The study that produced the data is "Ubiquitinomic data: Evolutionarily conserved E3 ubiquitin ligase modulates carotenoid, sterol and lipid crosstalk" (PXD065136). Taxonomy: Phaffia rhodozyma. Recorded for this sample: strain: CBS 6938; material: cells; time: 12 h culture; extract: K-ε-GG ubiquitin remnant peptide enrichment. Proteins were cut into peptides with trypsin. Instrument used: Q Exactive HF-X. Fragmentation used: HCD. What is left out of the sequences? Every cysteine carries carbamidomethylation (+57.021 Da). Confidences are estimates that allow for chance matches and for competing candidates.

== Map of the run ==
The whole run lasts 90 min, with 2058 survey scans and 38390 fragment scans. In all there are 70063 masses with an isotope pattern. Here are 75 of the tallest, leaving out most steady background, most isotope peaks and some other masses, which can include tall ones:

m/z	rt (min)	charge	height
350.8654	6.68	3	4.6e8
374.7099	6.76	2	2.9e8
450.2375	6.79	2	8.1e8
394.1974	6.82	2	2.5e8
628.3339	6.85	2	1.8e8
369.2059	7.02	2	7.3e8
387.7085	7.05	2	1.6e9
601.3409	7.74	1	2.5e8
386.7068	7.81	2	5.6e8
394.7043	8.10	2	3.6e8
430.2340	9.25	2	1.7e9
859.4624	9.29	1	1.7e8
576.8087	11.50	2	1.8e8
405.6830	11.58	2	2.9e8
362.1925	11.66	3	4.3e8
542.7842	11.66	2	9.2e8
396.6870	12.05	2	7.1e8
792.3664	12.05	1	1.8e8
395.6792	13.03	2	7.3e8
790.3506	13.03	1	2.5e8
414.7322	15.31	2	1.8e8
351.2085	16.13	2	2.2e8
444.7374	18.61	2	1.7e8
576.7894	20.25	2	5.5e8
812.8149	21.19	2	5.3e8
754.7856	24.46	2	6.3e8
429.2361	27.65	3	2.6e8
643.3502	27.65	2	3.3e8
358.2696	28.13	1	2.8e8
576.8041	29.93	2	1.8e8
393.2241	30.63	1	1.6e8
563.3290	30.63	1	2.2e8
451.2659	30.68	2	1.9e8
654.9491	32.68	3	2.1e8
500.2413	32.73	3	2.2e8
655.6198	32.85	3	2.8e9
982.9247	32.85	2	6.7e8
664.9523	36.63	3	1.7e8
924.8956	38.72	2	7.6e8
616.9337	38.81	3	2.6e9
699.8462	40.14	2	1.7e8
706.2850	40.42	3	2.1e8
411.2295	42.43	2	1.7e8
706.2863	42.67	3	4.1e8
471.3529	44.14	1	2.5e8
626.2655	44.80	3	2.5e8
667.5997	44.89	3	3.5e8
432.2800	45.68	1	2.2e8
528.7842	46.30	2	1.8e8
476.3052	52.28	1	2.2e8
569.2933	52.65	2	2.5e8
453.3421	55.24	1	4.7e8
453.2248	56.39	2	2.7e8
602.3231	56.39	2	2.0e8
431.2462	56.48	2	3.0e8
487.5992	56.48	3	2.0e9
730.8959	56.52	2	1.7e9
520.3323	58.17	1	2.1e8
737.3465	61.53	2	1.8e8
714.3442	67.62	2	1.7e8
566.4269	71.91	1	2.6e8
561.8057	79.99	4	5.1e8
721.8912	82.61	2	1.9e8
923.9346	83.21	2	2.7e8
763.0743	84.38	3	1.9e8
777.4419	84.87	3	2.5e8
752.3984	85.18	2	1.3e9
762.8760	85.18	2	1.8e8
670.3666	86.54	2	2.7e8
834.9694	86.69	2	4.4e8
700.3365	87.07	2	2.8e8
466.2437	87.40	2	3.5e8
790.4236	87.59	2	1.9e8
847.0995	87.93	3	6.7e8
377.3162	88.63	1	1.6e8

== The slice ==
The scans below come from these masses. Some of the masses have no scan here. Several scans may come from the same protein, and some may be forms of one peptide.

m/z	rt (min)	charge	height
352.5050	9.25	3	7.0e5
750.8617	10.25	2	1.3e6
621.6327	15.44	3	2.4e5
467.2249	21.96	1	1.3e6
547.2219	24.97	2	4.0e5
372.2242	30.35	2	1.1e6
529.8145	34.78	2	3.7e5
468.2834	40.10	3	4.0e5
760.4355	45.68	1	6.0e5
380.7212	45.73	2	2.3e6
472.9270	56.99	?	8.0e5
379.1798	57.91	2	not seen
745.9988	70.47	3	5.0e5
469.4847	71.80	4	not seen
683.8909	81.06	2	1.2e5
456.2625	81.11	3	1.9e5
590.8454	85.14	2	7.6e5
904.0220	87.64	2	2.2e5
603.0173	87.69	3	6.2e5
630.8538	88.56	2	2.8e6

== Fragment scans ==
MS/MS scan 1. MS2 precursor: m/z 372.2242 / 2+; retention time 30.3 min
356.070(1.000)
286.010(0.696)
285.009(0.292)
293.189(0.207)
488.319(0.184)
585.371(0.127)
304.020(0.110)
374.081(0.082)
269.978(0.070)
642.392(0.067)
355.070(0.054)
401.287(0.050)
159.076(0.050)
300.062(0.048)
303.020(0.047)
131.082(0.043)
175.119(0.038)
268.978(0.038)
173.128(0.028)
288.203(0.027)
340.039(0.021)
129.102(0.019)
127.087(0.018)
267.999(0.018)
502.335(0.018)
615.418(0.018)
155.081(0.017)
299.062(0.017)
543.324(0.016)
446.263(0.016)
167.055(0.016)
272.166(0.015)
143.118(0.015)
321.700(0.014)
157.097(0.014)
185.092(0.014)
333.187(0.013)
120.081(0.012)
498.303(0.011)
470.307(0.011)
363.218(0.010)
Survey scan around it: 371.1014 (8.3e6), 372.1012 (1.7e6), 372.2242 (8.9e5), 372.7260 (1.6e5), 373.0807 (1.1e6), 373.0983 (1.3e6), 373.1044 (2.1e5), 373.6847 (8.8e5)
Proposed peptides:
  TGPSLIR (99%)
From: Activator of mitotic machinery Cdc14 phosphatase activation C-terminal (A0A0F7SMC1, Phaffia rhodozyma)
Peak assignments:
356.070(1.000) ?
286.010(0.696) ?
285.009(0.292) ?
293.189(0.207) y(5)^2+
488.319(0.184) y(4)
585.371(0.127) y(5)
304.020(0.110) ?
374.081(0.082) ?
269.978(0.070) ?
642.392(0.067) y(6)
355.070(0.054) ?
401.287(0.050) y(3)
159.076(0.050) b(2)
300.062(0.048) ?
303.020(0.047) ?
131.082(0.043) a(2)
175.119(0.038) y(1)
268.978(0.038) ?
173.128(0.028) ?
288.203(0.027) y(2)
340.039(0.021) ?
129.102(0.019) ?
127.087(0.018) ?
267.999(0.018) ?
502.335(0.018) ?
615.418(0.018) ?
155.081(0.017) ?
299.062(0.017) ?
543.324(0.016) ?
446.263(0.016) ?
167.055(0.016) ?
272.166(0.015) ?
143.118(0.015) ?
321.700(0.014) y(6)^2+
157.097(0.014) ?
185.092(0.014) ?
333.187(0.013) ?
120.081(0.012) ?
498.303(0.011) ?
470.307(0.011) y(4)-H2O
363.218(0.010) precursor-H2O^2+

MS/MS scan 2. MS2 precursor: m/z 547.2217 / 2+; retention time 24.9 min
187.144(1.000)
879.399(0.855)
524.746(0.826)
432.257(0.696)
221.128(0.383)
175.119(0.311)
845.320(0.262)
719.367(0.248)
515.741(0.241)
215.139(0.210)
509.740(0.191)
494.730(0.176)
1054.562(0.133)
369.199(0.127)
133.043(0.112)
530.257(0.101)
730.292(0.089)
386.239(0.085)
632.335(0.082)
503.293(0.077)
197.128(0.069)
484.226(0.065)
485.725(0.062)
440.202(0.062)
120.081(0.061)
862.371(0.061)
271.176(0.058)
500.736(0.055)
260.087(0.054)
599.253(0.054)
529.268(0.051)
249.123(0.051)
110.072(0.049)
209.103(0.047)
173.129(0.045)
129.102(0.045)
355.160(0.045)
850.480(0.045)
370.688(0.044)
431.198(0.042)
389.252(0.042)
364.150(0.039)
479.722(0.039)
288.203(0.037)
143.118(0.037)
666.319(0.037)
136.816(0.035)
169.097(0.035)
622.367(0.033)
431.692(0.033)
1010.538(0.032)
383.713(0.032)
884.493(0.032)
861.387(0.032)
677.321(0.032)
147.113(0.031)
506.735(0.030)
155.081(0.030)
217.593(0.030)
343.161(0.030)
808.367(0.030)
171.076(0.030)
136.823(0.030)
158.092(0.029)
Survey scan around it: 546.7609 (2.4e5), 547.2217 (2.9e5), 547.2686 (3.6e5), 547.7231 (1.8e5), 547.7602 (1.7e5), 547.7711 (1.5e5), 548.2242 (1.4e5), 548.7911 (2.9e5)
Proposed peptides:
  TFDMDDGHR (99%)
From: D-xylose 1-dehydrogenase (NADP(+), D-xylono-1,5-lactone-forming) (A0A0F7SK39, Phaffia rhodozyma)
Peak assignments:
187.144(1.000) ?
879.399(0.855) ?
524.746(0.826) ?
432.257(0.696) ?
221.128(0.383) a(2)
175.119(0.311) y(1)
845.320(0.262) y(7)
719.367(0.248) ?
515.741(0.241) ?
215.139(0.210) ?
509.740(0.191) ?
494.730(0.176) ?
1054.562(0.133) ?
369.199(0.127) y(3)
133.043(0.112) ?
530.257(0.101) ?
730.292(0.089) y(6)
386.239(0.085) ?
632.335(0.082) ?
503.293(0.077) ?
197.128(0.069) ?
484.226(0.065) y(4)
485.725(0.062) ?
440.202(0.062) ?
120.081(0.061) imm F
862.371(0.061) ?
271.176(0.058) ?
500.736(0.055) ?
260.087(0.054) ?
599.253(0.054) y(5)
529.268(0.051) ?
249.123(0.051) b(2)
110.072(0.049) imm H
209.103(0.047) ?
173.129(0.045) ?
129.102(0.045) ?
355.160(0.045) ?
850.480(0.045) ?
370.688(0.044) ?
431.198(0.042) ?
389.252(0.042) ?
364.150(0.039) b(3)
479.722(0.039) ?
288.203(0.037) ?
143.118(0.037) ?
666.319(0.037) ?
136.816(0.035) ?
169.097(0.035) ?
622.367(0.033) ?
431.692(0.033) ?
1010.538(0.032) ?
383.713(0.032) ?
884.493(0.032) ?
861.387(0.032) ?
677.321(0.032) ?
147.113(0.031) ?
506.735(0.030) ?
155.081(0.030) ?
217.593(0.030) ?
343.161(0.030) ?
808.367(0.030) ?
171.076(0.030) ?
136.823(0.030) ?
158.092(0.029) y(1)-NH3
Looks chimeric with: TICSENTLR, 2+, precursor 547.27. Ions: b(2) 215.139, y(2) 288.203, y(3) 389.252, y(4) 503.293, y(5) 632.335, y(6) 719.367, y(7) 879.399

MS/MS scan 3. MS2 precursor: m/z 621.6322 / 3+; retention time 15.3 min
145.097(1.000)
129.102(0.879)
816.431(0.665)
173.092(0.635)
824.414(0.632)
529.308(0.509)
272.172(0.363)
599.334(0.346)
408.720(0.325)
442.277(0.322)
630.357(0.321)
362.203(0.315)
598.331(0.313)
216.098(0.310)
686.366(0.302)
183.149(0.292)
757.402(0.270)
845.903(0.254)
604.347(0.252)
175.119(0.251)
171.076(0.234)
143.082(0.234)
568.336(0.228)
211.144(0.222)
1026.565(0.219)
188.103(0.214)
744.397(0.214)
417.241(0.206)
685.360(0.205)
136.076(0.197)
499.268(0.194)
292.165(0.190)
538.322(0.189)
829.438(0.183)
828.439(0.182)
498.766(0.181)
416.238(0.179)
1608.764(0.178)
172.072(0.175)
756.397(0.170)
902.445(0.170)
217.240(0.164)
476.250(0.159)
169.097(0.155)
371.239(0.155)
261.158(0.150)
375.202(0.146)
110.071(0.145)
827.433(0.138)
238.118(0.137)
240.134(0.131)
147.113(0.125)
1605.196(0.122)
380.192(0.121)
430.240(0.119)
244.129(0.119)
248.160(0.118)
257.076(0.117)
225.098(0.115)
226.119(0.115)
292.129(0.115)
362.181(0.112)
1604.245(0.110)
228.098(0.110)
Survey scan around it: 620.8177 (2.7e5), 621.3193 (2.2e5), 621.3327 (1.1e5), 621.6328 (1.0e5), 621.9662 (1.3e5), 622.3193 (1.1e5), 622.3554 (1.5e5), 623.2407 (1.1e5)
Proposed peptides:
  TATSSSHASTSTNTSAVPR (90%)
From: G2 mitotic-specific cyclin cdc13 (A0A0F7SNA9, Phaffia rhodozyma)
Peak assignments:
145.097(1.000) a(2)
129.102(0.879) ?
816.431(0.665) ?
173.092(0.635) b(2)
824.414(0.632) ?
529.308(0.509) y(5)
272.172(0.363) y(2)
599.334(0.346) ?
408.720(0.325) ?
442.277(0.322) y(4)
630.357(0.321) y(6)
362.203(0.315) ?
598.331(0.313) ?
216.098(0.310) ?
686.366(0.302) ?
183.149(0.292) ?
757.402(0.270) ?
845.903(0.254) y(17)^2+
604.347(0.252) ?
175.119(0.251) y(1)
171.076(0.234) ?
143.082(0.234) ?
568.336(0.228) ?
211.144(0.222) ?
1026.565(0.219) ?
188.103(0.214) ?
744.397(0.214) y(7)
417.241(0.206) ?
685.360(0.205) ?
136.076(0.197) ?
499.268(0.194) ?
292.165(0.190) ?
538.322(0.189) ?
829.438(0.183) ?
828.439(0.182) ?
498.766(0.181) ?
416.238(0.179) ?
1608.764(0.178) ?
172.072(0.175) ?
756.397(0.170) ?
902.445(0.170) ?
217.240(0.164) ?
476.250(0.159) ?
169.097(0.155) ?
371.239(0.155) y(3)
261.158(0.150) ?
375.202(0.146) ?
110.071(0.145) imm H
827.433(0.138) y(8)-H2O
238.118(0.137) ?
240.134(0.131) ?
147.113(0.125) ?
1605.196(0.122) ?
380.192(0.121) ?
430.240(0.119) ?
244.129(0.119) ?
248.160(0.118) ?
257.076(0.117) ?
225.098(0.115) ?
226.119(0.115) ?
292.129(0.115) ?
362.181(0.112) ?
1604.245(0.110) ?
228.098(0.110) ?

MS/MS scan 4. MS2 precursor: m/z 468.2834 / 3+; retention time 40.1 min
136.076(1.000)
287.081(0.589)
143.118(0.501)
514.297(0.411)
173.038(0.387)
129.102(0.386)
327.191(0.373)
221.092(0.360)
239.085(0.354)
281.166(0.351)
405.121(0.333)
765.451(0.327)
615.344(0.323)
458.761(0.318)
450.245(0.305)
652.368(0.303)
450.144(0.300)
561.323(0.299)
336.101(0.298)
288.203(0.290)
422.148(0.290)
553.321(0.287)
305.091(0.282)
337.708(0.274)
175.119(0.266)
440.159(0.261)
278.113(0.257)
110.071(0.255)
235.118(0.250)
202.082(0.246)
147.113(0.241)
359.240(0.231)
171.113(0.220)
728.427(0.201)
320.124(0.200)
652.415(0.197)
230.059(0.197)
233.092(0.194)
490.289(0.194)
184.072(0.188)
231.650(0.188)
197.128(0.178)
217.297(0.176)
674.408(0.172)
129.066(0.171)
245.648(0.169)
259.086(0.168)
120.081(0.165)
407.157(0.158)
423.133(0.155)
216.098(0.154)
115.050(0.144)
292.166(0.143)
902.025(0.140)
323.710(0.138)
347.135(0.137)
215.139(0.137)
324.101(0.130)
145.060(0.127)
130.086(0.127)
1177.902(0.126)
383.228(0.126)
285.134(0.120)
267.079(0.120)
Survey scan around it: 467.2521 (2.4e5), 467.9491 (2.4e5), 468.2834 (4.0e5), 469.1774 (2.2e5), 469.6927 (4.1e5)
Proposed peptides:
  VRPHALITPEIR with an M+1 precursor (99%)
From: Cell adhesion complex protein bystin (A0A0F7SPL5, Phaffia rhodozyma)
Peak assignments:
136.076(1.000) ?
287.081(0.589) ?
143.118(0.501) ?
514.297(0.411) y(4)
173.038(0.387) ?
129.102(0.386) ?
327.191(0.373) ?
221.092(0.360) ?
239.085(0.354) ?
281.166(0.351) b(5)^2+
405.121(0.333) ?
765.451(0.327) ?
615.344(0.323) y(5)
458.761(0.318) ?
450.245(0.305) ?
652.368(0.303) ?
450.144(0.300) ?
561.323(0.299) b(5)
336.101(0.298) ?
288.203(0.290) y(2)
422.148(0.290) ?
553.321(0.287) ?
305.091(0.282) ?
337.708(0.274) b(6)^2+
175.119(0.266) y(1)
440.159(0.261) ?
278.113(0.257) ?
110.071(0.255) imm H
235.118(0.250) ?
202.082(0.246) ?
147.113(0.241) ?
359.240(0.231) ?
171.113(0.220) ?
728.427(0.201) y(6)
320.124(0.200) ?
652.415(0.197) ?
230.059(0.197) ?
233.092(0.194) ?
490.289(0.194) b(4)
184.072(0.188) ?
231.650(0.188) ?
197.128(0.178) ?
217.297(0.176) ?
674.408(0.172) b(6)
129.066(0.171) ?
245.648(0.169) b(4)^2+
259.086(0.168) ?
120.081(0.165) b(2)-NH3^2+
407.157(0.158) ?
423.133(0.155) ?
216.098(0.154) ?
115.050(0.144) ?
292.166(0.143) ?
902.025(0.140) ?
323.710(0.138) ?
347.135(0.137) ?
215.139(0.137) ?
324.101(0.130) ?
145.060(0.127) ?
130.086(0.127) ?
1177.902(0.126) ?
383.228(0.126) ?
285.134(0.120) ?
267.079(0.120) ?

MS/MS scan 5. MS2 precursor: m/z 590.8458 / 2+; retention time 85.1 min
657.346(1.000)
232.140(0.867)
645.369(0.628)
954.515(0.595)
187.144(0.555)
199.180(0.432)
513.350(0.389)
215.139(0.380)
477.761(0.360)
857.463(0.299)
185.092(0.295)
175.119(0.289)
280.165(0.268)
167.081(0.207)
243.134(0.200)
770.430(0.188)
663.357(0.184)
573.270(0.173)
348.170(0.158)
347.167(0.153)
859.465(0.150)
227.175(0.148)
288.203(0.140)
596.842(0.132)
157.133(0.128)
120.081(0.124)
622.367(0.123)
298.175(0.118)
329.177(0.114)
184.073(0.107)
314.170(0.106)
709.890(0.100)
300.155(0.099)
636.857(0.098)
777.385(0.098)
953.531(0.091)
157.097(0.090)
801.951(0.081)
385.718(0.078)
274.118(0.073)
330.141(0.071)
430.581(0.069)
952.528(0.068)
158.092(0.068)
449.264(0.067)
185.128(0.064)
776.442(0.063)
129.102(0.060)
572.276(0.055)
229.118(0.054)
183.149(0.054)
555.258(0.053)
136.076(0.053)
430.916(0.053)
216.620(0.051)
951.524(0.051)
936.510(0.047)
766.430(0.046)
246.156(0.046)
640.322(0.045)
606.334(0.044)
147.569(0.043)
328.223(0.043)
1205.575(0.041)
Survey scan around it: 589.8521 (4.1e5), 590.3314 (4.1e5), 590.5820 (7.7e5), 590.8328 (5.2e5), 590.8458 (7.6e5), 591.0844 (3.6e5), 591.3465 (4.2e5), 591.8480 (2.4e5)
Proposed peptides:
  LLPSLPQWAR (99%)
From: Cell adhesion complex protein bystin (A0A0F7SPL5, Phaffia rhodozyma)
Peak assignments:
657.346(1.000) y(5)
232.140(0.867) ?
645.369(0.628) ?
954.515(0.595) y(8)
187.144(0.555) ?
199.180(0.432) a(2)
513.350(0.389) ?
215.139(0.380) ?
477.761(0.360) y(8)^2+
857.463(0.299) y(7)
185.092(0.295) ?
175.119(0.289) y(1)
280.165(0.268) internal LPS-H2O
167.081(0.207) ?
243.134(0.200) ?
770.430(0.188) y(6)
663.357(0.184) ?
573.270(0.173) ?
348.170(0.158) ?
347.167(0.153) ?
859.465(0.150) ?
227.175(0.148) b(2)
288.203(0.140) ?
596.842(0.132) ?
157.133(0.128) ?
120.081(0.124) ?
622.367(0.123) ?
298.175(0.118) internal LPS
329.177(0.114) y(5)^2+
184.073(0.107) ?
314.170(0.106) ?
709.890(0.100) ?
300.155(0.099) ?
636.857(0.098) ?
777.385(0.098) ?
953.531(0.091) ?
157.097(0.090) ?
801.951(0.081) ?
385.718(0.078) y(6)^2+
274.118(0.073) ?
330.141(0.071) ?
430.581(0.069) ?
952.528(0.068) ?
158.092(0.068) y(1)-NH3
449.264(0.067) ?
185.128(0.064) ?
776.442(0.063) ?
129.102(0.060) ?
572.276(0.055) ?
229.118(0.054) ?
183.149(0.054) ?
555.258(0.053) ?
136.076(0.053) ?
430.916(0.053) ?
216.620(0.051) ?
951.524(0.051) ?
936.510(0.047) y(8)-H2O
766.430(0.046) ?
246.156(0.046) y(2)
640.322(0.045) y(5)-NH3
606.334(0.044) ?
147.569(0.043) ?
328.223(0.043) ?
1205.575(0.041) ?

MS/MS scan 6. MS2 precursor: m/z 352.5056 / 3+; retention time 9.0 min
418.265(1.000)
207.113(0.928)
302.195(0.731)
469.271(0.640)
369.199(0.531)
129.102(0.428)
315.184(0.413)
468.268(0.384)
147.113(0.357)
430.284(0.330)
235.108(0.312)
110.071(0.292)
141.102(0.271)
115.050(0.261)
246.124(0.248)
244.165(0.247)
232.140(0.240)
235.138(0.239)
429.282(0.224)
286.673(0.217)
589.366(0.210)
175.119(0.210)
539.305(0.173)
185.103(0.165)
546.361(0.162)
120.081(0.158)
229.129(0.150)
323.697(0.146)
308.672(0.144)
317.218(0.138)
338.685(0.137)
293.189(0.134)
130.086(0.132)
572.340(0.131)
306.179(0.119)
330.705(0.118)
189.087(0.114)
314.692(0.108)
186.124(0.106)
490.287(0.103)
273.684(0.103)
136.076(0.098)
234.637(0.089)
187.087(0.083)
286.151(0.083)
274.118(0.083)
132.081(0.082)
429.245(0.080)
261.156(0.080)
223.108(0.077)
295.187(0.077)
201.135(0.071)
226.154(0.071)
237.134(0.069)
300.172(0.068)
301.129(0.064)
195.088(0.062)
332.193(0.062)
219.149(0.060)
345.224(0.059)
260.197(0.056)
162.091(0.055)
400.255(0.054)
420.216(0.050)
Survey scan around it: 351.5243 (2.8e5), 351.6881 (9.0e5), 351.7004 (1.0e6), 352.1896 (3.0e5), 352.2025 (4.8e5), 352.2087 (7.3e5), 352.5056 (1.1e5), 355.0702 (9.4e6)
Proposed peptides:
  SEYHGHLGR (90%)
From: AP-2 complex subunit alpha (A0A0F7SRI5, Phaffia rhodozyma)
Peak assignments:
418.265(1.000) ?
207.113(0.928) ?
302.195(0.731) ?
469.271(0.640) ?
369.199(0.531) ?
129.102(0.428) ?
315.184(0.413) ?
468.268(0.384) ?
147.113(0.357) ?
430.284(0.330) ?
235.108(0.312) ?
110.071(0.292) imm H
141.102(0.271) ?
115.050(0.261) ?
246.124(0.248) ?
244.165(0.247) ?
232.140(0.240) y(2)
235.138(0.239) ?
429.282(0.224) ?
286.673(0.217) ?
589.366(0.210) ?
175.119(0.210) y(1)
539.305(0.173) y(5)
185.103(0.165) ?
546.361(0.162) ?
120.081(0.158) ?
229.129(0.150) ?
323.697(0.146) ?
308.672(0.144) ?
317.218(0.138) ?
338.685(0.137) y(6)^2+
293.189(0.134) ?
130.086(0.132) ?
572.340(0.131) ?
306.179(0.119) ?
330.705(0.118) ?
189.087(0.114) a(2)
314.692(0.108) ?
186.124(0.106) ?
490.287(0.103) ?
273.684(0.103) ?
136.076(0.098) imm Y
234.637(0.089) ?
187.087(0.083) ?
286.151(0.083) ?
274.118(0.083) ?
132.081(0.082) ?
429.245(0.080) ?
261.156(0.080) ?
223.108(0.077) ?
295.187(0.077) ?
201.135(0.071) ?
226.154(0.071) ?
237.134(0.069) ?
300.172(0.068) ?
301.129(0.064) ?
195.088(0.062) ?
332.193(0.062) ?
219.149(0.060) ?
345.224(0.059) y(3)
260.197(0.056) ?
162.091(0.055) ?
400.255(0.054) ?
420.216(0.050) y(7)^2+

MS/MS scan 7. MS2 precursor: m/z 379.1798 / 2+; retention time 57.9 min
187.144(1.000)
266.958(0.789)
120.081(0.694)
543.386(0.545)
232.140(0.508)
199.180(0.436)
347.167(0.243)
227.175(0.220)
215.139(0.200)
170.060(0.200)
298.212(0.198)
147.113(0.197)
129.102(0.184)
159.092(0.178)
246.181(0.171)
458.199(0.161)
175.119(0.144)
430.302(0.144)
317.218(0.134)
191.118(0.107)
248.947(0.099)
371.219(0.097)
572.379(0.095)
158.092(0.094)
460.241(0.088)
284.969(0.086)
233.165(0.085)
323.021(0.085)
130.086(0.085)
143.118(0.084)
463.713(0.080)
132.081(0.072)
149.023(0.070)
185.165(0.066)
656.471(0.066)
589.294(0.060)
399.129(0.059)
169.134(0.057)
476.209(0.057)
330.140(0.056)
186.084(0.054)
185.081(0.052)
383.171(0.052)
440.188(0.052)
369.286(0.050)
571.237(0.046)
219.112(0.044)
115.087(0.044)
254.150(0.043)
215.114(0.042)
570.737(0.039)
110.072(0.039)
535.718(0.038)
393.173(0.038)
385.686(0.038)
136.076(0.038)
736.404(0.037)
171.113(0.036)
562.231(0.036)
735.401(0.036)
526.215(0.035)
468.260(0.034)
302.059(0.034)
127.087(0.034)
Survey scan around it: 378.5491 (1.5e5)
Proposed peptides: unknown

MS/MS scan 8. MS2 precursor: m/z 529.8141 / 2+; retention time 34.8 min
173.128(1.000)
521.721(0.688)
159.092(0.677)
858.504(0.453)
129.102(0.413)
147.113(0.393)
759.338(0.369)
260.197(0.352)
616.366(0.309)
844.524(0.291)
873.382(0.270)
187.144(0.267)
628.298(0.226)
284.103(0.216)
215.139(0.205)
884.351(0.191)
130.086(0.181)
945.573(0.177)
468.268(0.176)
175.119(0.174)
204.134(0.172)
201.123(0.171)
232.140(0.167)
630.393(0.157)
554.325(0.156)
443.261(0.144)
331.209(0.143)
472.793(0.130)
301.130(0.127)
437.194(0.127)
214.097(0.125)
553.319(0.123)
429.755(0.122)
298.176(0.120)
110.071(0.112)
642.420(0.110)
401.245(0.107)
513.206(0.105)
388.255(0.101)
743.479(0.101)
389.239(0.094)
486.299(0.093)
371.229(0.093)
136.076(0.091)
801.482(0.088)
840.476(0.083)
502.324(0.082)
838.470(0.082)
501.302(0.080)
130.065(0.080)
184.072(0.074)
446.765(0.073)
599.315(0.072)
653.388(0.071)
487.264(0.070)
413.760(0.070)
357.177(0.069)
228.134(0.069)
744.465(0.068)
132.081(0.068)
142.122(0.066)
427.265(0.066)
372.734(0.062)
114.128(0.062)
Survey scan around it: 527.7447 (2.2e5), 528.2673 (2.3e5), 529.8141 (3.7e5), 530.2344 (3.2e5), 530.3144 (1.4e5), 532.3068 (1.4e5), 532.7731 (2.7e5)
Proposed peptides:
  SLK(gg)NIELK (99%)
From: Nucleosome assembly protein (A0A0F7SP80, Phaffia rhodozyma)
Peak assignments:
173.128(1.000) a(2)
521.721(0.688) ?
159.092(0.677) ?
858.504(0.453) y(6)
129.102(0.413) y(1)-H2O
147.113(0.393) y(1)
759.338(0.369) ?
260.197(0.352) y(2)
616.366(0.309) y(5)
844.524(0.291) ?
873.382(0.270) ?
187.144(0.267) ?
628.298(0.226) ?
284.103(0.216) ?
215.139(0.205) ?
884.351(0.191) ?
130.086(0.181) y(1)-NH3
945.573(0.177) ?
468.268(0.176) ?
175.119(0.174) ?
204.134(0.172) ?
201.123(0.171) b(2)
232.140(0.167) ?
630.393(0.157) ?
554.325(0.156) ?
443.261(0.144) b(3)
331.209(0.143) ?
472.793(0.130) ?
301.130(0.127) ?
437.194(0.127) ?
214.097(0.125) ?
553.319(0.123) ?
429.755(0.122) y(6)^2+
298.176(0.120) ?
110.071(0.112) ?
642.420(0.110) ?
401.245(0.107) ?
513.206(0.105) ?
388.255(0.101) ?
743.479(0.101) ?
389.239(0.094) y(3)
486.299(0.093) y(7)^2+
371.229(0.093) y(3)-H2O
136.076(0.091) ?
801.482(0.088) ?
840.476(0.083) ?
502.324(0.082) y(4)
838.470(0.082) ?
501.302(0.080) ?
130.065(0.080) ?
184.072(0.074) ?
446.765(0.073) ?
599.315(0.072) internal K(gg)NIE
653.388(0.071) ?
487.264(0.070) ?
413.760(0.070) ?
357.177(0.069) internal NIE
228.134(0.069) ?
744.465(0.068) ?
132.081(0.068) ?
142.122(0.066) ?
427.265(0.066) ?
372.734(0.062) ?
114.128(0.062) ?
Looks chimeric with: WNMCHVGR, 2+, precursor 530.23. Ions: y(1) 175.119, y(2) 232.140, b(2) 301.130, y(3) 331.209, y(4) 468.268, y(5) 628.298, y(6) 759.338, y(7) 873.382

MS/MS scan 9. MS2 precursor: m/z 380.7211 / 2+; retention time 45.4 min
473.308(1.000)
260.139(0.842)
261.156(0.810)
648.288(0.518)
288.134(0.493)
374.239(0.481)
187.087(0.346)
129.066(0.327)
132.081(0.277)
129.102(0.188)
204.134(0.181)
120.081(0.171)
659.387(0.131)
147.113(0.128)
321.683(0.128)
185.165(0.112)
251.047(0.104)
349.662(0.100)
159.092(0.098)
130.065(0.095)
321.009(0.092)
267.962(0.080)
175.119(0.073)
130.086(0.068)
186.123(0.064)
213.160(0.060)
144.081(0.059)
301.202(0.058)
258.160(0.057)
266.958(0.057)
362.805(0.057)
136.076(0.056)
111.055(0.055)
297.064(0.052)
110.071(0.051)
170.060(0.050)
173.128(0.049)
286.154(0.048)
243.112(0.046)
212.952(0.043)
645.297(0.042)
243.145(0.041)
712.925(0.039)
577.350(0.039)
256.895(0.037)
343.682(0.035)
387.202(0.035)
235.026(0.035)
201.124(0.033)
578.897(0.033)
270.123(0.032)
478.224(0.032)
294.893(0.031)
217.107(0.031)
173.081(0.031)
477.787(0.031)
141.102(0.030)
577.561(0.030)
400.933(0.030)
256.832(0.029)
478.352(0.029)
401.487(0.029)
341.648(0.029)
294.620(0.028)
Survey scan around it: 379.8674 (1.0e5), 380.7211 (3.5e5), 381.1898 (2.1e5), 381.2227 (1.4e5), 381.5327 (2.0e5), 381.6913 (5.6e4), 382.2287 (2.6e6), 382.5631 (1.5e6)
Proposed peptides:
  TWVIGGK (99%)
From: AP-2 complex subunit alpha (A0A0F7SRI5, Phaffia rhodozyma)
Peak assignments:
473.308(1.000) y(5)
260.139(0.842) a(2)
261.156(0.810) y(3)
648.288(0.518) ?
288.134(0.493) b(2)
374.239(0.481) y(4)
187.087(0.346) ?
129.066(0.327) ?
132.081(0.277) ?
129.102(0.188) y(1)-H2O
204.134(0.181) y(2)
120.081(0.171) ?
659.387(0.131) y(6)
147.113(0.128) y(1)
321.683(0.128) y(6)-NH3^2+
185.165(0.112) internal VI-CO
251.047(0.104) ?
349.662(0.100) ?
159.092(0.098) imm W
130.065(0.095) ?
321.009(0.092) ?
267.962(0.080) ?
175.119(0.073) ?
130.086(0.068) y(1)-NH3
186.123(0.064) y(2)-H2O
213.160(0.060) internal VI
144.081(0.059) ?
301.202(0.058) ?
258.160(0.057) internal WV-CO
266.958(0.057) ?
362.805(0.057) ?
136.076(0.056) ?
111.055(0.055) ?
297.064(0.052) ?
110.071(0.051) ?
170.060(0.050) ?
173.128(0.049) ?
286.154(0.048) internal WV
243.112(0.046) ?
212.952(0.043) ?
645.297(0.042) ?
243.145(0.041) y(3)-H2O
712.925(0.039) ?
577.350(0.039) ?
256.895(0.037) ?
343.682(0.035) ?
387.202(0.035) b(3)
235.026(0.035) ?
201.124(0.033) ?
578.897(0.033) ?
270.123(0.032) b(2)-H2O
478.224(0.032) ?
294.893(0.031) ?
217.107(0.031) ?
173.081(0.031) ?
477.787(0.031) ?
141.102(0.030) ?
577.561(0.030) ?
400.933(0.030) ?
256.832(0.029) ?
478.352(0.029) ?
401.487(0.029) ?
341.648(0.029) ?
294.620(0.028) ?

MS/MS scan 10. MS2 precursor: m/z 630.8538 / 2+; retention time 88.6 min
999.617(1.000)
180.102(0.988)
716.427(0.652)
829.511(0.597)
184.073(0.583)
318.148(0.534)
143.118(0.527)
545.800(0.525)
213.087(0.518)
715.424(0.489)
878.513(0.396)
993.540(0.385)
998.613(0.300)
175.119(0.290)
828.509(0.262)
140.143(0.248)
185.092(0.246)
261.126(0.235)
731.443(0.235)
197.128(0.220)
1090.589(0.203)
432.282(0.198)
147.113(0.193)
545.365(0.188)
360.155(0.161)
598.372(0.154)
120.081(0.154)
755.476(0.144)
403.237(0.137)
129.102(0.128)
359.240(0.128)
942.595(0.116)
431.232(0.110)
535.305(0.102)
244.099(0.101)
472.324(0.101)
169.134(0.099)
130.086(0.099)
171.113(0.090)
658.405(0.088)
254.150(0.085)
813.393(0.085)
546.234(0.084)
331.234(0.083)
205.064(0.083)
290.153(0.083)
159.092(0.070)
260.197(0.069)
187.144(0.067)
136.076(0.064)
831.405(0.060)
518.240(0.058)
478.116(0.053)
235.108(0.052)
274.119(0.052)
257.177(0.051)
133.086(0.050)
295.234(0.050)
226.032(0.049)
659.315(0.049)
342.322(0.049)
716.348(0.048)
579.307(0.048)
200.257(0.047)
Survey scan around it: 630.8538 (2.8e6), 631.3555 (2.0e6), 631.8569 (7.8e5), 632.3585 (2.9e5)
Proposed peptides:
  GIPDFWLTALK (99%)
From: Nucleosome assembly protein (A0A0F7SP80, Phaffia rhodozyma)
Peak assignments:
999.617(1.000) ?
180.102(0.988) ?
716.427(0.652) ?
829.511(0.597) ?
184.073(0.583) ?
318.148(0.534) ?
143.118(0.527) a(2)
545.800(0.525) y(9)^2+
213.087(0.518) ?
715.424(0.489) ?
878.513(0.396) y(7)
993.540(0.385) y(8)
998.613(0.300) ?
175.119(0.290) ?
828.509(0.262) ?
140.143(0.248) ?
185.092(0.246) ?
261.126(0.235) ?
731.443(0.235) y(6)
197.128(0.220) ?
1090.589(0.203) y(9)
432.282(0.198) y(4)
147.113(0.193) y(1)
545.365(0.188) y(5)
360.155(0.161) internal PDF
598.372(0.154) ?
120.081(0.154) imm F
755.476(0.144) ?
403.237(0.137) ?
129.102(0.128) y(1)-H2O
359.240(0.128) ?
942.595(0.116) ?
431.232(0.110) ?
535.305(0.102) ?
244.099(0.101) ?
472.324(0.101) ?
169.134(0.099) ?
130.086(0.099) y(1)-NH3
171.113(0.090) b(2)
658.405(0.088) ?
254.150(0.085) ?
813.393(0.085) ?
546.234(0.084) internal PDFW
331.234(0.083) y(3)
205.064(0.083) ?
290.153(0.083) ?
159.092(0.070) imm W
260.197(0.069) y(2)
187.144(0.067) ?
136.076(0.064) ?
831.405(0.060) ?
518.240(0.058) ?
478.116(0.053) ?
235.108(0.052) ?
274.119(0.052) ?
257.177(0.051) ?
133.086(0.050) ?
295.234(0.050) ?
226.032(0.049) ?
659.315(0.049) internal PDFWL
342.322(0.049) ?
716.348(0.048) ?
579.307(0.048) ?
200.257(0.047) ?

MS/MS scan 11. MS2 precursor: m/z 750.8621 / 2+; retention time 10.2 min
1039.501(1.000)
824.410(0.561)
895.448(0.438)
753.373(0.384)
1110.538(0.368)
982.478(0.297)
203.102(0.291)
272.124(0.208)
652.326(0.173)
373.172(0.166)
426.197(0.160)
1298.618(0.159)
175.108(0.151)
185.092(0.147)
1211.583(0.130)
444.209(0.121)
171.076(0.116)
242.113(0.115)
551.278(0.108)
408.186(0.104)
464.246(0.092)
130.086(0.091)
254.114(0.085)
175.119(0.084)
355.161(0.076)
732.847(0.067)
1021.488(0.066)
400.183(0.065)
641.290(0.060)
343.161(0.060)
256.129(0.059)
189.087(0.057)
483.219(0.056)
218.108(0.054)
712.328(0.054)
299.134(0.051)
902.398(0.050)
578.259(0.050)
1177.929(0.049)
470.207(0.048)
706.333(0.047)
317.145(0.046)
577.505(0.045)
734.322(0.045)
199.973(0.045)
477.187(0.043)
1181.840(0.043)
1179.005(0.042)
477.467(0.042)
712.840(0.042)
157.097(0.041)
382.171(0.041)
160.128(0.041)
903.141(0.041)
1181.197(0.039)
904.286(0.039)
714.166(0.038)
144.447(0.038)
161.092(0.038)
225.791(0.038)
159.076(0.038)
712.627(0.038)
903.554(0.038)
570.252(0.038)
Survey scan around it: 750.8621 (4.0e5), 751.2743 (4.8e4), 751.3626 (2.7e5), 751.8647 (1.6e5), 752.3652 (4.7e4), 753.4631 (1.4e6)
Proposed peptides:
  TTSTAGSAATTSSTTR (99%)
From: G2 mitotic-specific cyclin cdc13 (A0A0F7SNA9, Phaffia rhodozyma)
Peak assignments:
1039.501(1.000) y(11)
824.410(0.561) y(8)
895.448(0.438) y(9)
753.373(0.384) y(7)
1110.538(0.368) y(12)
982.478(0.297) y(10)
203.102(0.291) b(2)
272.124(0.208) b(3)-H2O
652.326(0.173) y(6)
373.172(0.166) b(4)-H2O
426.197(0.160) ?
1298.618(0.159) y(14)
175.108(0.151) a(2)
185.092(0.147) b(2)-H2O
1211.583(0.130) y(13)
444.209(0.121) b(5)-H2O
171.076(0.116) internal TS-H2O
242.113(0.115) ?
551.278(0.108) y(5)
408.186(0.104) ?
464.246(0.092) y(4)
130.086(0.091) ?
254.114(0.085) ?
175.119(0.084) y(1)
355.161(0.076) ?
732.847(0.067) ?
1021.488(0.066) y(11)-H2O
400.183(0.065) ?
641.290(0.060) ?
343.161(0.060) ?
256.129(0.059) ?
189.087(0.057) internal TS
483.219(0.056) ?
218.108(0.054) ?
712.328(0.054) ?
299.134(0.051) ?
902.398(0.050) ?
578.259(0.050) ?
1177.929(0.049) ?
470.207(0.048) ?
706.333(0.047) ?
317.145(0.046) internal STAG
577.505(0.045) ?
734.322(0.045) ?
199.973(0.045) ?
477.187(0.043) ?
1181.840(0.043) ?
1179.005(0.042) ?
477.467(0.042) ?
712.840(0.042) ?
157.097(0.041) ?
382.171(0.041) ?
160.128(0.041) ?
903.141(0.041) ?
1181.197(0.039) ?
904.286(0.039) ?
714.166(0.038) ?
144.447(0.038) ?
161.092(0.038) internal TS-CO
225.791(0.038) ?
159.076(0.038) internal SA
712.627(0.038) ?
903.554(0.038) ?
570.252(0.038) ?

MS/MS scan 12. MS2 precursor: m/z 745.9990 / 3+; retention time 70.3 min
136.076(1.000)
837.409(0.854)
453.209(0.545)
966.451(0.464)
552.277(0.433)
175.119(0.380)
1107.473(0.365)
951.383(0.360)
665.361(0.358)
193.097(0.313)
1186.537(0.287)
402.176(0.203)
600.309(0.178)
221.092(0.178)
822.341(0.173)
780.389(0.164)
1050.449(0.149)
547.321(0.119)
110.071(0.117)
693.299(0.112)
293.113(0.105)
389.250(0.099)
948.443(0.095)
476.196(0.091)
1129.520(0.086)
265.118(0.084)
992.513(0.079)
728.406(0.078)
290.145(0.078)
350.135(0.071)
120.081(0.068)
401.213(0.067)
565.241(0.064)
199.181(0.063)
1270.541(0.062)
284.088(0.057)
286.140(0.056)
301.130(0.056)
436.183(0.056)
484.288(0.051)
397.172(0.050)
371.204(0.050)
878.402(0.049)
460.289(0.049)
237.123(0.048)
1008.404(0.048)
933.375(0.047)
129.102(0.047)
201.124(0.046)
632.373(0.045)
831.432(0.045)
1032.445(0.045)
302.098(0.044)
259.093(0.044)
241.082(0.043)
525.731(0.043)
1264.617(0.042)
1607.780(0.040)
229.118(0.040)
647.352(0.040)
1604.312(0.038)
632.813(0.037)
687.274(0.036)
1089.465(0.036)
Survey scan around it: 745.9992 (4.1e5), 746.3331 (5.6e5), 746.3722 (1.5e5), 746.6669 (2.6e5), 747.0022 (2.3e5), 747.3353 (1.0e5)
Proposed peptides:
  TYHYQEEVGYEGDLVYDR (99%)
From: Nucleosome assembly protein (A0A0F7SP80, Phaffia rhodozyma)
Peak assignments:
136.076(1.000) imm Y
837.409(0.854) y(7)
453.209(0.545) y(3)
966.451(0.464) y(8)
552.277(0.433) y(4)
175.119(0.380) y(1)
1107.473(0.365) b(9)
951.383(0.360) b(7)
665.361(0.358) y(5)
193.097(0.313) internal GY-CO
1186.537(0.287) y(10)
402.176(0.203) b(3)
600.309(0.178) ?
221.092(0.178) internal GY
822.341(0.173) b(6)
780.389(0.164) y(6)
1050.449(0.149) b(8)
547.321(0.119) ?
110.071(0.117) imm H
693.299(0.112) b(5)
293.113(0.105) internal YE
389.250(0.099) ?
948.443(0.095) y(8)-H2O
476.196(0.091) b(7)^2+
1129.520(0.086) y(9)
265.118(0.084) b(2)
992.513(0.079) ?
728.406(0.078) ?
290.145(0.078) y(2)
350.135(0.071) internal GYE
120.081(0.068) ?
401.213(0.067) ?
565.241(0.064) b(4)
199.181(0.063) ?
1270.541(0.062) b(10)
284.088(0.057) internal EGD-H2O
286.140(0.056) internal EVG
301.130(0.056) internal YH
436.183(0.056) y(3)-NH3
484.288(0.051) ?
397.172(0.050) ?
371.204(0.050) ?
878.402(0.049) ?
460.289(0.049) ?
237.123(0.048) a(2)
1008.404(0.048) ?
933.375(0.047) b(7)-H2O
129.102(0.047) ?
201.124(0.046) internal EV-CO
632.373(0.045) ?
831.432(0.045) ?
1032.445(0.045) b(8)-H2O
302.098(0.044) internal EGD
259.093(0.044) internal EE
241.082(0.043) internal EE-H2O
525.731(0.043) b(8)^2+
1264.617(0.042) ?
1607.780(0.040) ?
229.118(0.040) internal EV
647.352(0.040) y(5)-H2O
1604.312(0.038) ?
632.813(0.037) ?
687.274(0.036) ?
1089.465(0.036) b(9)-H2O

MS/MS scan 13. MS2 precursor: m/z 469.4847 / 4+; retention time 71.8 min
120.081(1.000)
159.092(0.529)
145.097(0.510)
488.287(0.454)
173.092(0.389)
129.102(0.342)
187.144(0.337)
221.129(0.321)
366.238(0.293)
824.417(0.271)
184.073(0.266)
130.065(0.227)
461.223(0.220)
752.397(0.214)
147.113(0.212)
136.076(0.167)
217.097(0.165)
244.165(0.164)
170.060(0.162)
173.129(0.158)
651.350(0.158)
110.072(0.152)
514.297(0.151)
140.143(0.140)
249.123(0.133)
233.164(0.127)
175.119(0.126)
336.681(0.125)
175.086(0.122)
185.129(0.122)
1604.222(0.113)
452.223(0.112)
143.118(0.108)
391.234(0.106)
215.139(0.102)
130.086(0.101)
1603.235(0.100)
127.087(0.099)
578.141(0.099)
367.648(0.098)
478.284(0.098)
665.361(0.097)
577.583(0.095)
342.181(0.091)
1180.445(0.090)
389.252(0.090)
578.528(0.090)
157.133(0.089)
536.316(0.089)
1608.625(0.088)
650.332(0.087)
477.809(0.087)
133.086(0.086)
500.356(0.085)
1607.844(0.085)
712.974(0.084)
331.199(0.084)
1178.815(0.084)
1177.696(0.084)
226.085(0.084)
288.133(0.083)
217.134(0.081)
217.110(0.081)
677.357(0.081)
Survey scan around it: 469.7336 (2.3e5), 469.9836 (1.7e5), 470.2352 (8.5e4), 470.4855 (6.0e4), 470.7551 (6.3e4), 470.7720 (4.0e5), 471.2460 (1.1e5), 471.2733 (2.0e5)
Proposed peptides: no peptide assigned

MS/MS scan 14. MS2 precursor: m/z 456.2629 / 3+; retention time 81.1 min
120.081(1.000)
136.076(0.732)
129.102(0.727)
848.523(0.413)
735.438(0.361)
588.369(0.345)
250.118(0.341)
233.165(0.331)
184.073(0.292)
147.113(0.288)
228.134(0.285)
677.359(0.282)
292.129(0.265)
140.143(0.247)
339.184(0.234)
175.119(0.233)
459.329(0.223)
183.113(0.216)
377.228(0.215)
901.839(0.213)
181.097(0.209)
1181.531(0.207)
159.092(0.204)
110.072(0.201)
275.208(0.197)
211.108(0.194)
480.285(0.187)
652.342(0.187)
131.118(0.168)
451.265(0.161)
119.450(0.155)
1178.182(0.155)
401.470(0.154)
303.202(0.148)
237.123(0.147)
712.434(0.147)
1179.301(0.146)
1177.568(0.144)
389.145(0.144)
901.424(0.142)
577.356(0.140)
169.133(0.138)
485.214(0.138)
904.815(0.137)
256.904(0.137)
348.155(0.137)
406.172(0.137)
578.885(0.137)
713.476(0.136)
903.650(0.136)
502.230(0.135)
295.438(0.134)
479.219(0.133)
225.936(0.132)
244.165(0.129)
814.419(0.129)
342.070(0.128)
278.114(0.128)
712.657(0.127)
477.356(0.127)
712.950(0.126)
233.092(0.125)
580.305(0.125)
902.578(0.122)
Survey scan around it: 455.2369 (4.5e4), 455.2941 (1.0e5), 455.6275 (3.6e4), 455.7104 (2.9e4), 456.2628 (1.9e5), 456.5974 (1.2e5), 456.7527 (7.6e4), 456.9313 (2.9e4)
Proposed peptides:
  LNYQLFEALKK (99%)
From: Cell adhesion complex protein bystin (A0A0F7SPL5, Phaffia rhodozyma)
Peak assignments:
120.081(1.000) imm F
136.076(0.732) imm Y
129.102(0.727) y(1)-H2O
848.523(0.413) y(7)
735.438(0.361) y(6)
588.369(0.345) y(5)
250.118(0.341) ?
233.165(0.331) ?
184.073(0.292) ?
147.113(0.288) y(1)
228.134(0.285) b(2)
677.359(0.282) ?
292.129(0.265) ?
140.143(0.247) ?
339.184(0.234) ?
175.119(0.233) ?
459.329(0.223) y(4)
183.113(0.216) ?
377.228(0.215) ?
901.839(0.213) ?
181.097(0.209) ?
1181.531(0.207) ?
159.092(0.204) ?
110.072(0.201) ?
275.208(0.197) y(2)
211.108(0.194) b(2)-NH3
480.285(0.187) y(8)-NH3^2+
652.342(0.187) ?
131.118(0.168) ?
451.265(0.161) ?
119.450(0.155) ?
1178.182(0.155) ?
401.470(0.154) ?
303.202(0.148) ?
237.123(0.147) ?
712.434(0.147) ?
1179.301(0.146) ?
1177.568(0.144) ?
389.145(0.144) ?
901.424(0.142) ?
577.356(0.140) ?
169.133(0.138) ?
485.214(0.138) ?
904.815(0.137) ?
256.904(0.137) ?
348.155(0.137) internal FEA
406.172(0.137) internal NYQ
578.885(0.137) ?
713.476(0.136) ?
903.650(0.136) ?
502.230(0.135) b(4)-NH3
295.438(0.134) ?
479.219(0.133) ?
225.936(0.132) ?
244.165(0.129) ?
814.419(0.129) ?
342.070(0.128) ?
278.114(0.128) ?
712.657(0.127) ?
477.356(0.127) ?
712.950(0.126) ?
233.092(0.125) ?
580.305(0.125) ?
902.578(0.122) ?

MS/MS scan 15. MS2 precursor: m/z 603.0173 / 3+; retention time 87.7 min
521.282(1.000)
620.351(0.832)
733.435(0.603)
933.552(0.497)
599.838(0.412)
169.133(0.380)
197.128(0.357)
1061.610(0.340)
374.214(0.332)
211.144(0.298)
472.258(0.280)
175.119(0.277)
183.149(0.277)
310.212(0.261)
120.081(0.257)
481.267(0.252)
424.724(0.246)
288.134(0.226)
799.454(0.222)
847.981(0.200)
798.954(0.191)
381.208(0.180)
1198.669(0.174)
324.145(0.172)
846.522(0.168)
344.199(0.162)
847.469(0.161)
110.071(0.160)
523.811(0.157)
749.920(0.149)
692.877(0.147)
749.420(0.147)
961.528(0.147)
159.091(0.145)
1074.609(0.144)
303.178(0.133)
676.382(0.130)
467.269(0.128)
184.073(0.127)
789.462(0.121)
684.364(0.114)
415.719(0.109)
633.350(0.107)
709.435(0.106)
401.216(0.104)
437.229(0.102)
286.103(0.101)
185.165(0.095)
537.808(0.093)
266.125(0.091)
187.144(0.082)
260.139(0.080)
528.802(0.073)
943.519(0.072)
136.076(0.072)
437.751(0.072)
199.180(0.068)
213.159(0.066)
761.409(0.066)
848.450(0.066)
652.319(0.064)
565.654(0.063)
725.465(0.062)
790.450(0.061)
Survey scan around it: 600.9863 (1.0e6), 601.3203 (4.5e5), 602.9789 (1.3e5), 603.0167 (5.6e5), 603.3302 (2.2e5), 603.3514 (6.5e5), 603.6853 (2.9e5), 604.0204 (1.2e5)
Proposed peptides:
  LPVLWHQSLLVFAQR (99%)
From: Cell adhesion complex protein bystin (A0A0F7SPL5, Phaffia rhodozyma)
Peak assignments:
521.282(1.000) y(4)
620.351(0.832) y(5)
733.435(0.603) y(6)
933.552(0.497) y(8)
599.838(0.412) y(10)^2+
169.133(0.380) internal PV-CO
197.128(0.357) internal PV
1061.610(0.340) y(9)
374.214(0.332) y(3)
211.144(0.298) b(2)
472.258(0.280) b(8)-H2O^2+
175.119(0.277) y(1)
183.149(0.277) a(2)
310.212(0.261) b(3)
120.081(0.257) imm F
481.267(0.252) b(8)^2+
424.724(0.246) ?
288.134(0.226) ?
799.454(0.222) y(13)^2+ isotope
847.981(0.200) ?
798.954(0.191) y(13)^2+
381.208(0.180) ?
1198.669(0.174) y(10)
324.145(0.172) internal WH
846.522(0.168) y(7)
344.199(0.162) ?
847.469(0.161) ?
110.071(0.160) imm H
523.811(0.157) ?
749.920(0.149) y(12)^2+ isotope
692.877(0.147) y(11)^2+
749.420(0.147) y(12)^2+
961.528(0.147) b(8)
159.091(0.145) imm W
1074.609(0.144) b(9)
303.178(0.133) y(2)
676.382(0.130) ?
467.269(0.128) ?
184.073(0.127) ?
789.462(0.121) ?
684.364(0.114) y(11)-NH3^2+
415.719(0.109) ?
633.350(0.107) internal PVLWH
709.435(0.106) ?
401.216(0.104) ?
437.229(0.102) internal LWH
286.103(0.101) ?
185.165(0.095) internal VL-CO
537.808(0.093) b(9)^2+
266.125(0.091) internal HQ
187.144(0.082) ?
260.139(0.080) ?
528.802(0.073) b(9)-H2O^2+
943.519(0.072) b(8)-H2O
136.076(0.072) ?
437.751(0.072) b(7)^2+
199.180(0.068) ?
213.159(0.066) internal VL
761.409(0.066) internal PVLWHQ
848.450(0.066) ?
652.319(0.064) ?
565.654(0.063) ?
725.465(0.062) ?
790.450(0.061) ?

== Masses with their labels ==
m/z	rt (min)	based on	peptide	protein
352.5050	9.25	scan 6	SEYHGHLGR	AP-2 complex subunit alpha (A0A0F7SRI5)
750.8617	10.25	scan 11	TTSTAGSAATTSSTTR	G2 mitotic-specific cyclin cdc13 (A0A0F7SNA9)
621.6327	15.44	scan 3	TATSSSHASTSTNTSAVPR	G2 mitotic-specific cyclin cdc13 (A0A0F7SNA9)
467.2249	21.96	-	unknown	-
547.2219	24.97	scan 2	TFDMDDGHR	D-xylose 1-dehydrogenase (NADP(+), D-xylono-1,5-lactone-forming) (A0A0F7SK39)
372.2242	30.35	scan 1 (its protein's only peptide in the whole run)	TGPSLIR	Activator of mitotic machinery Cdc14 phosphatase activation C-terminal (A0A0F7SMC1) (rests on one peptide)
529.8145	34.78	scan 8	SLK(gg)NIELK	Nucleosome assembly protein (A0A0F7SP80)
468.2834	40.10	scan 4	VRPHALITPEIR with an M+1 precursor	Cell adhesion complex protein bystin (A0A0F7SPL5)
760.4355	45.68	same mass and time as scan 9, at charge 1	TWVIGGK	AP-2 complex subunit alpha (A0A0F7SRI5)
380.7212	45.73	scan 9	TWVIGGK	AP-2 complex subunit alpha (A0A0F7SRI5)
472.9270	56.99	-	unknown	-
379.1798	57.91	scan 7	unknown	-
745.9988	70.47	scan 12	TYHYQEEVGYEGDLVYDR	Nucleosome assembly protein (A0A0F7SP80)
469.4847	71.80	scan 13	unknown	-
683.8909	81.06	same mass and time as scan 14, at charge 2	LNYQLFEALKK	Cell adhesion complex protein bystin (A0A0F7SPL5)
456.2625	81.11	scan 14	LNYQLFEALKK	Cell adhesion complex protein bystin (A0A0F7SPL5)
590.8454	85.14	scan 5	LLPSLPQWAR	Cell adhesion complex protein bystin (A0A0F7SPL5)
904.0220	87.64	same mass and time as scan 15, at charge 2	LPVLWHQSLLVFAQR	Cell adhesion complex protein bystin (A0A0F7SPL5)
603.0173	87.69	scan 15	LPVLWHQSLLVFAQR	Cell adhesion complex protein bystin (A0A0F7SPL5)
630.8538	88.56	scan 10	GIPDFWLTALK	Nucleosome assembly protein (A0A0F7SP80)

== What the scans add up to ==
- Scans 3 and 11: 2 peptides of G2 mitotic-specific cyclin cdc13 (A0A0F7SNA9, Phaffia rhodozyma). These scans cover residues 184-202 and 212-227 of its 645 residues.
- Scans 4, 5, 14 and 15: 4 peptides of Cell adhesion complex protein bystin (A0A0F7SPL5, Phaffia rhodozyma). These scans cover residues 230-239, 293-303, 406-420 and 439-450 of its 474 residues.
- Scans 6 and 9: 2 peptides of AP-2 complex subunit alpha (A0A0F7SRI5, Phaffia rhodozyma). These scans cover residues 617-623 and 788-796 of its 1008 residues.
- Scans 8, 10 and 12: 3 peptides of Nucleosome assembly protein (A0A0F7SP80, Phaffia rhodozyma). These scans cover residues 171-181, 200-207 and 236-253 of its 400 residues.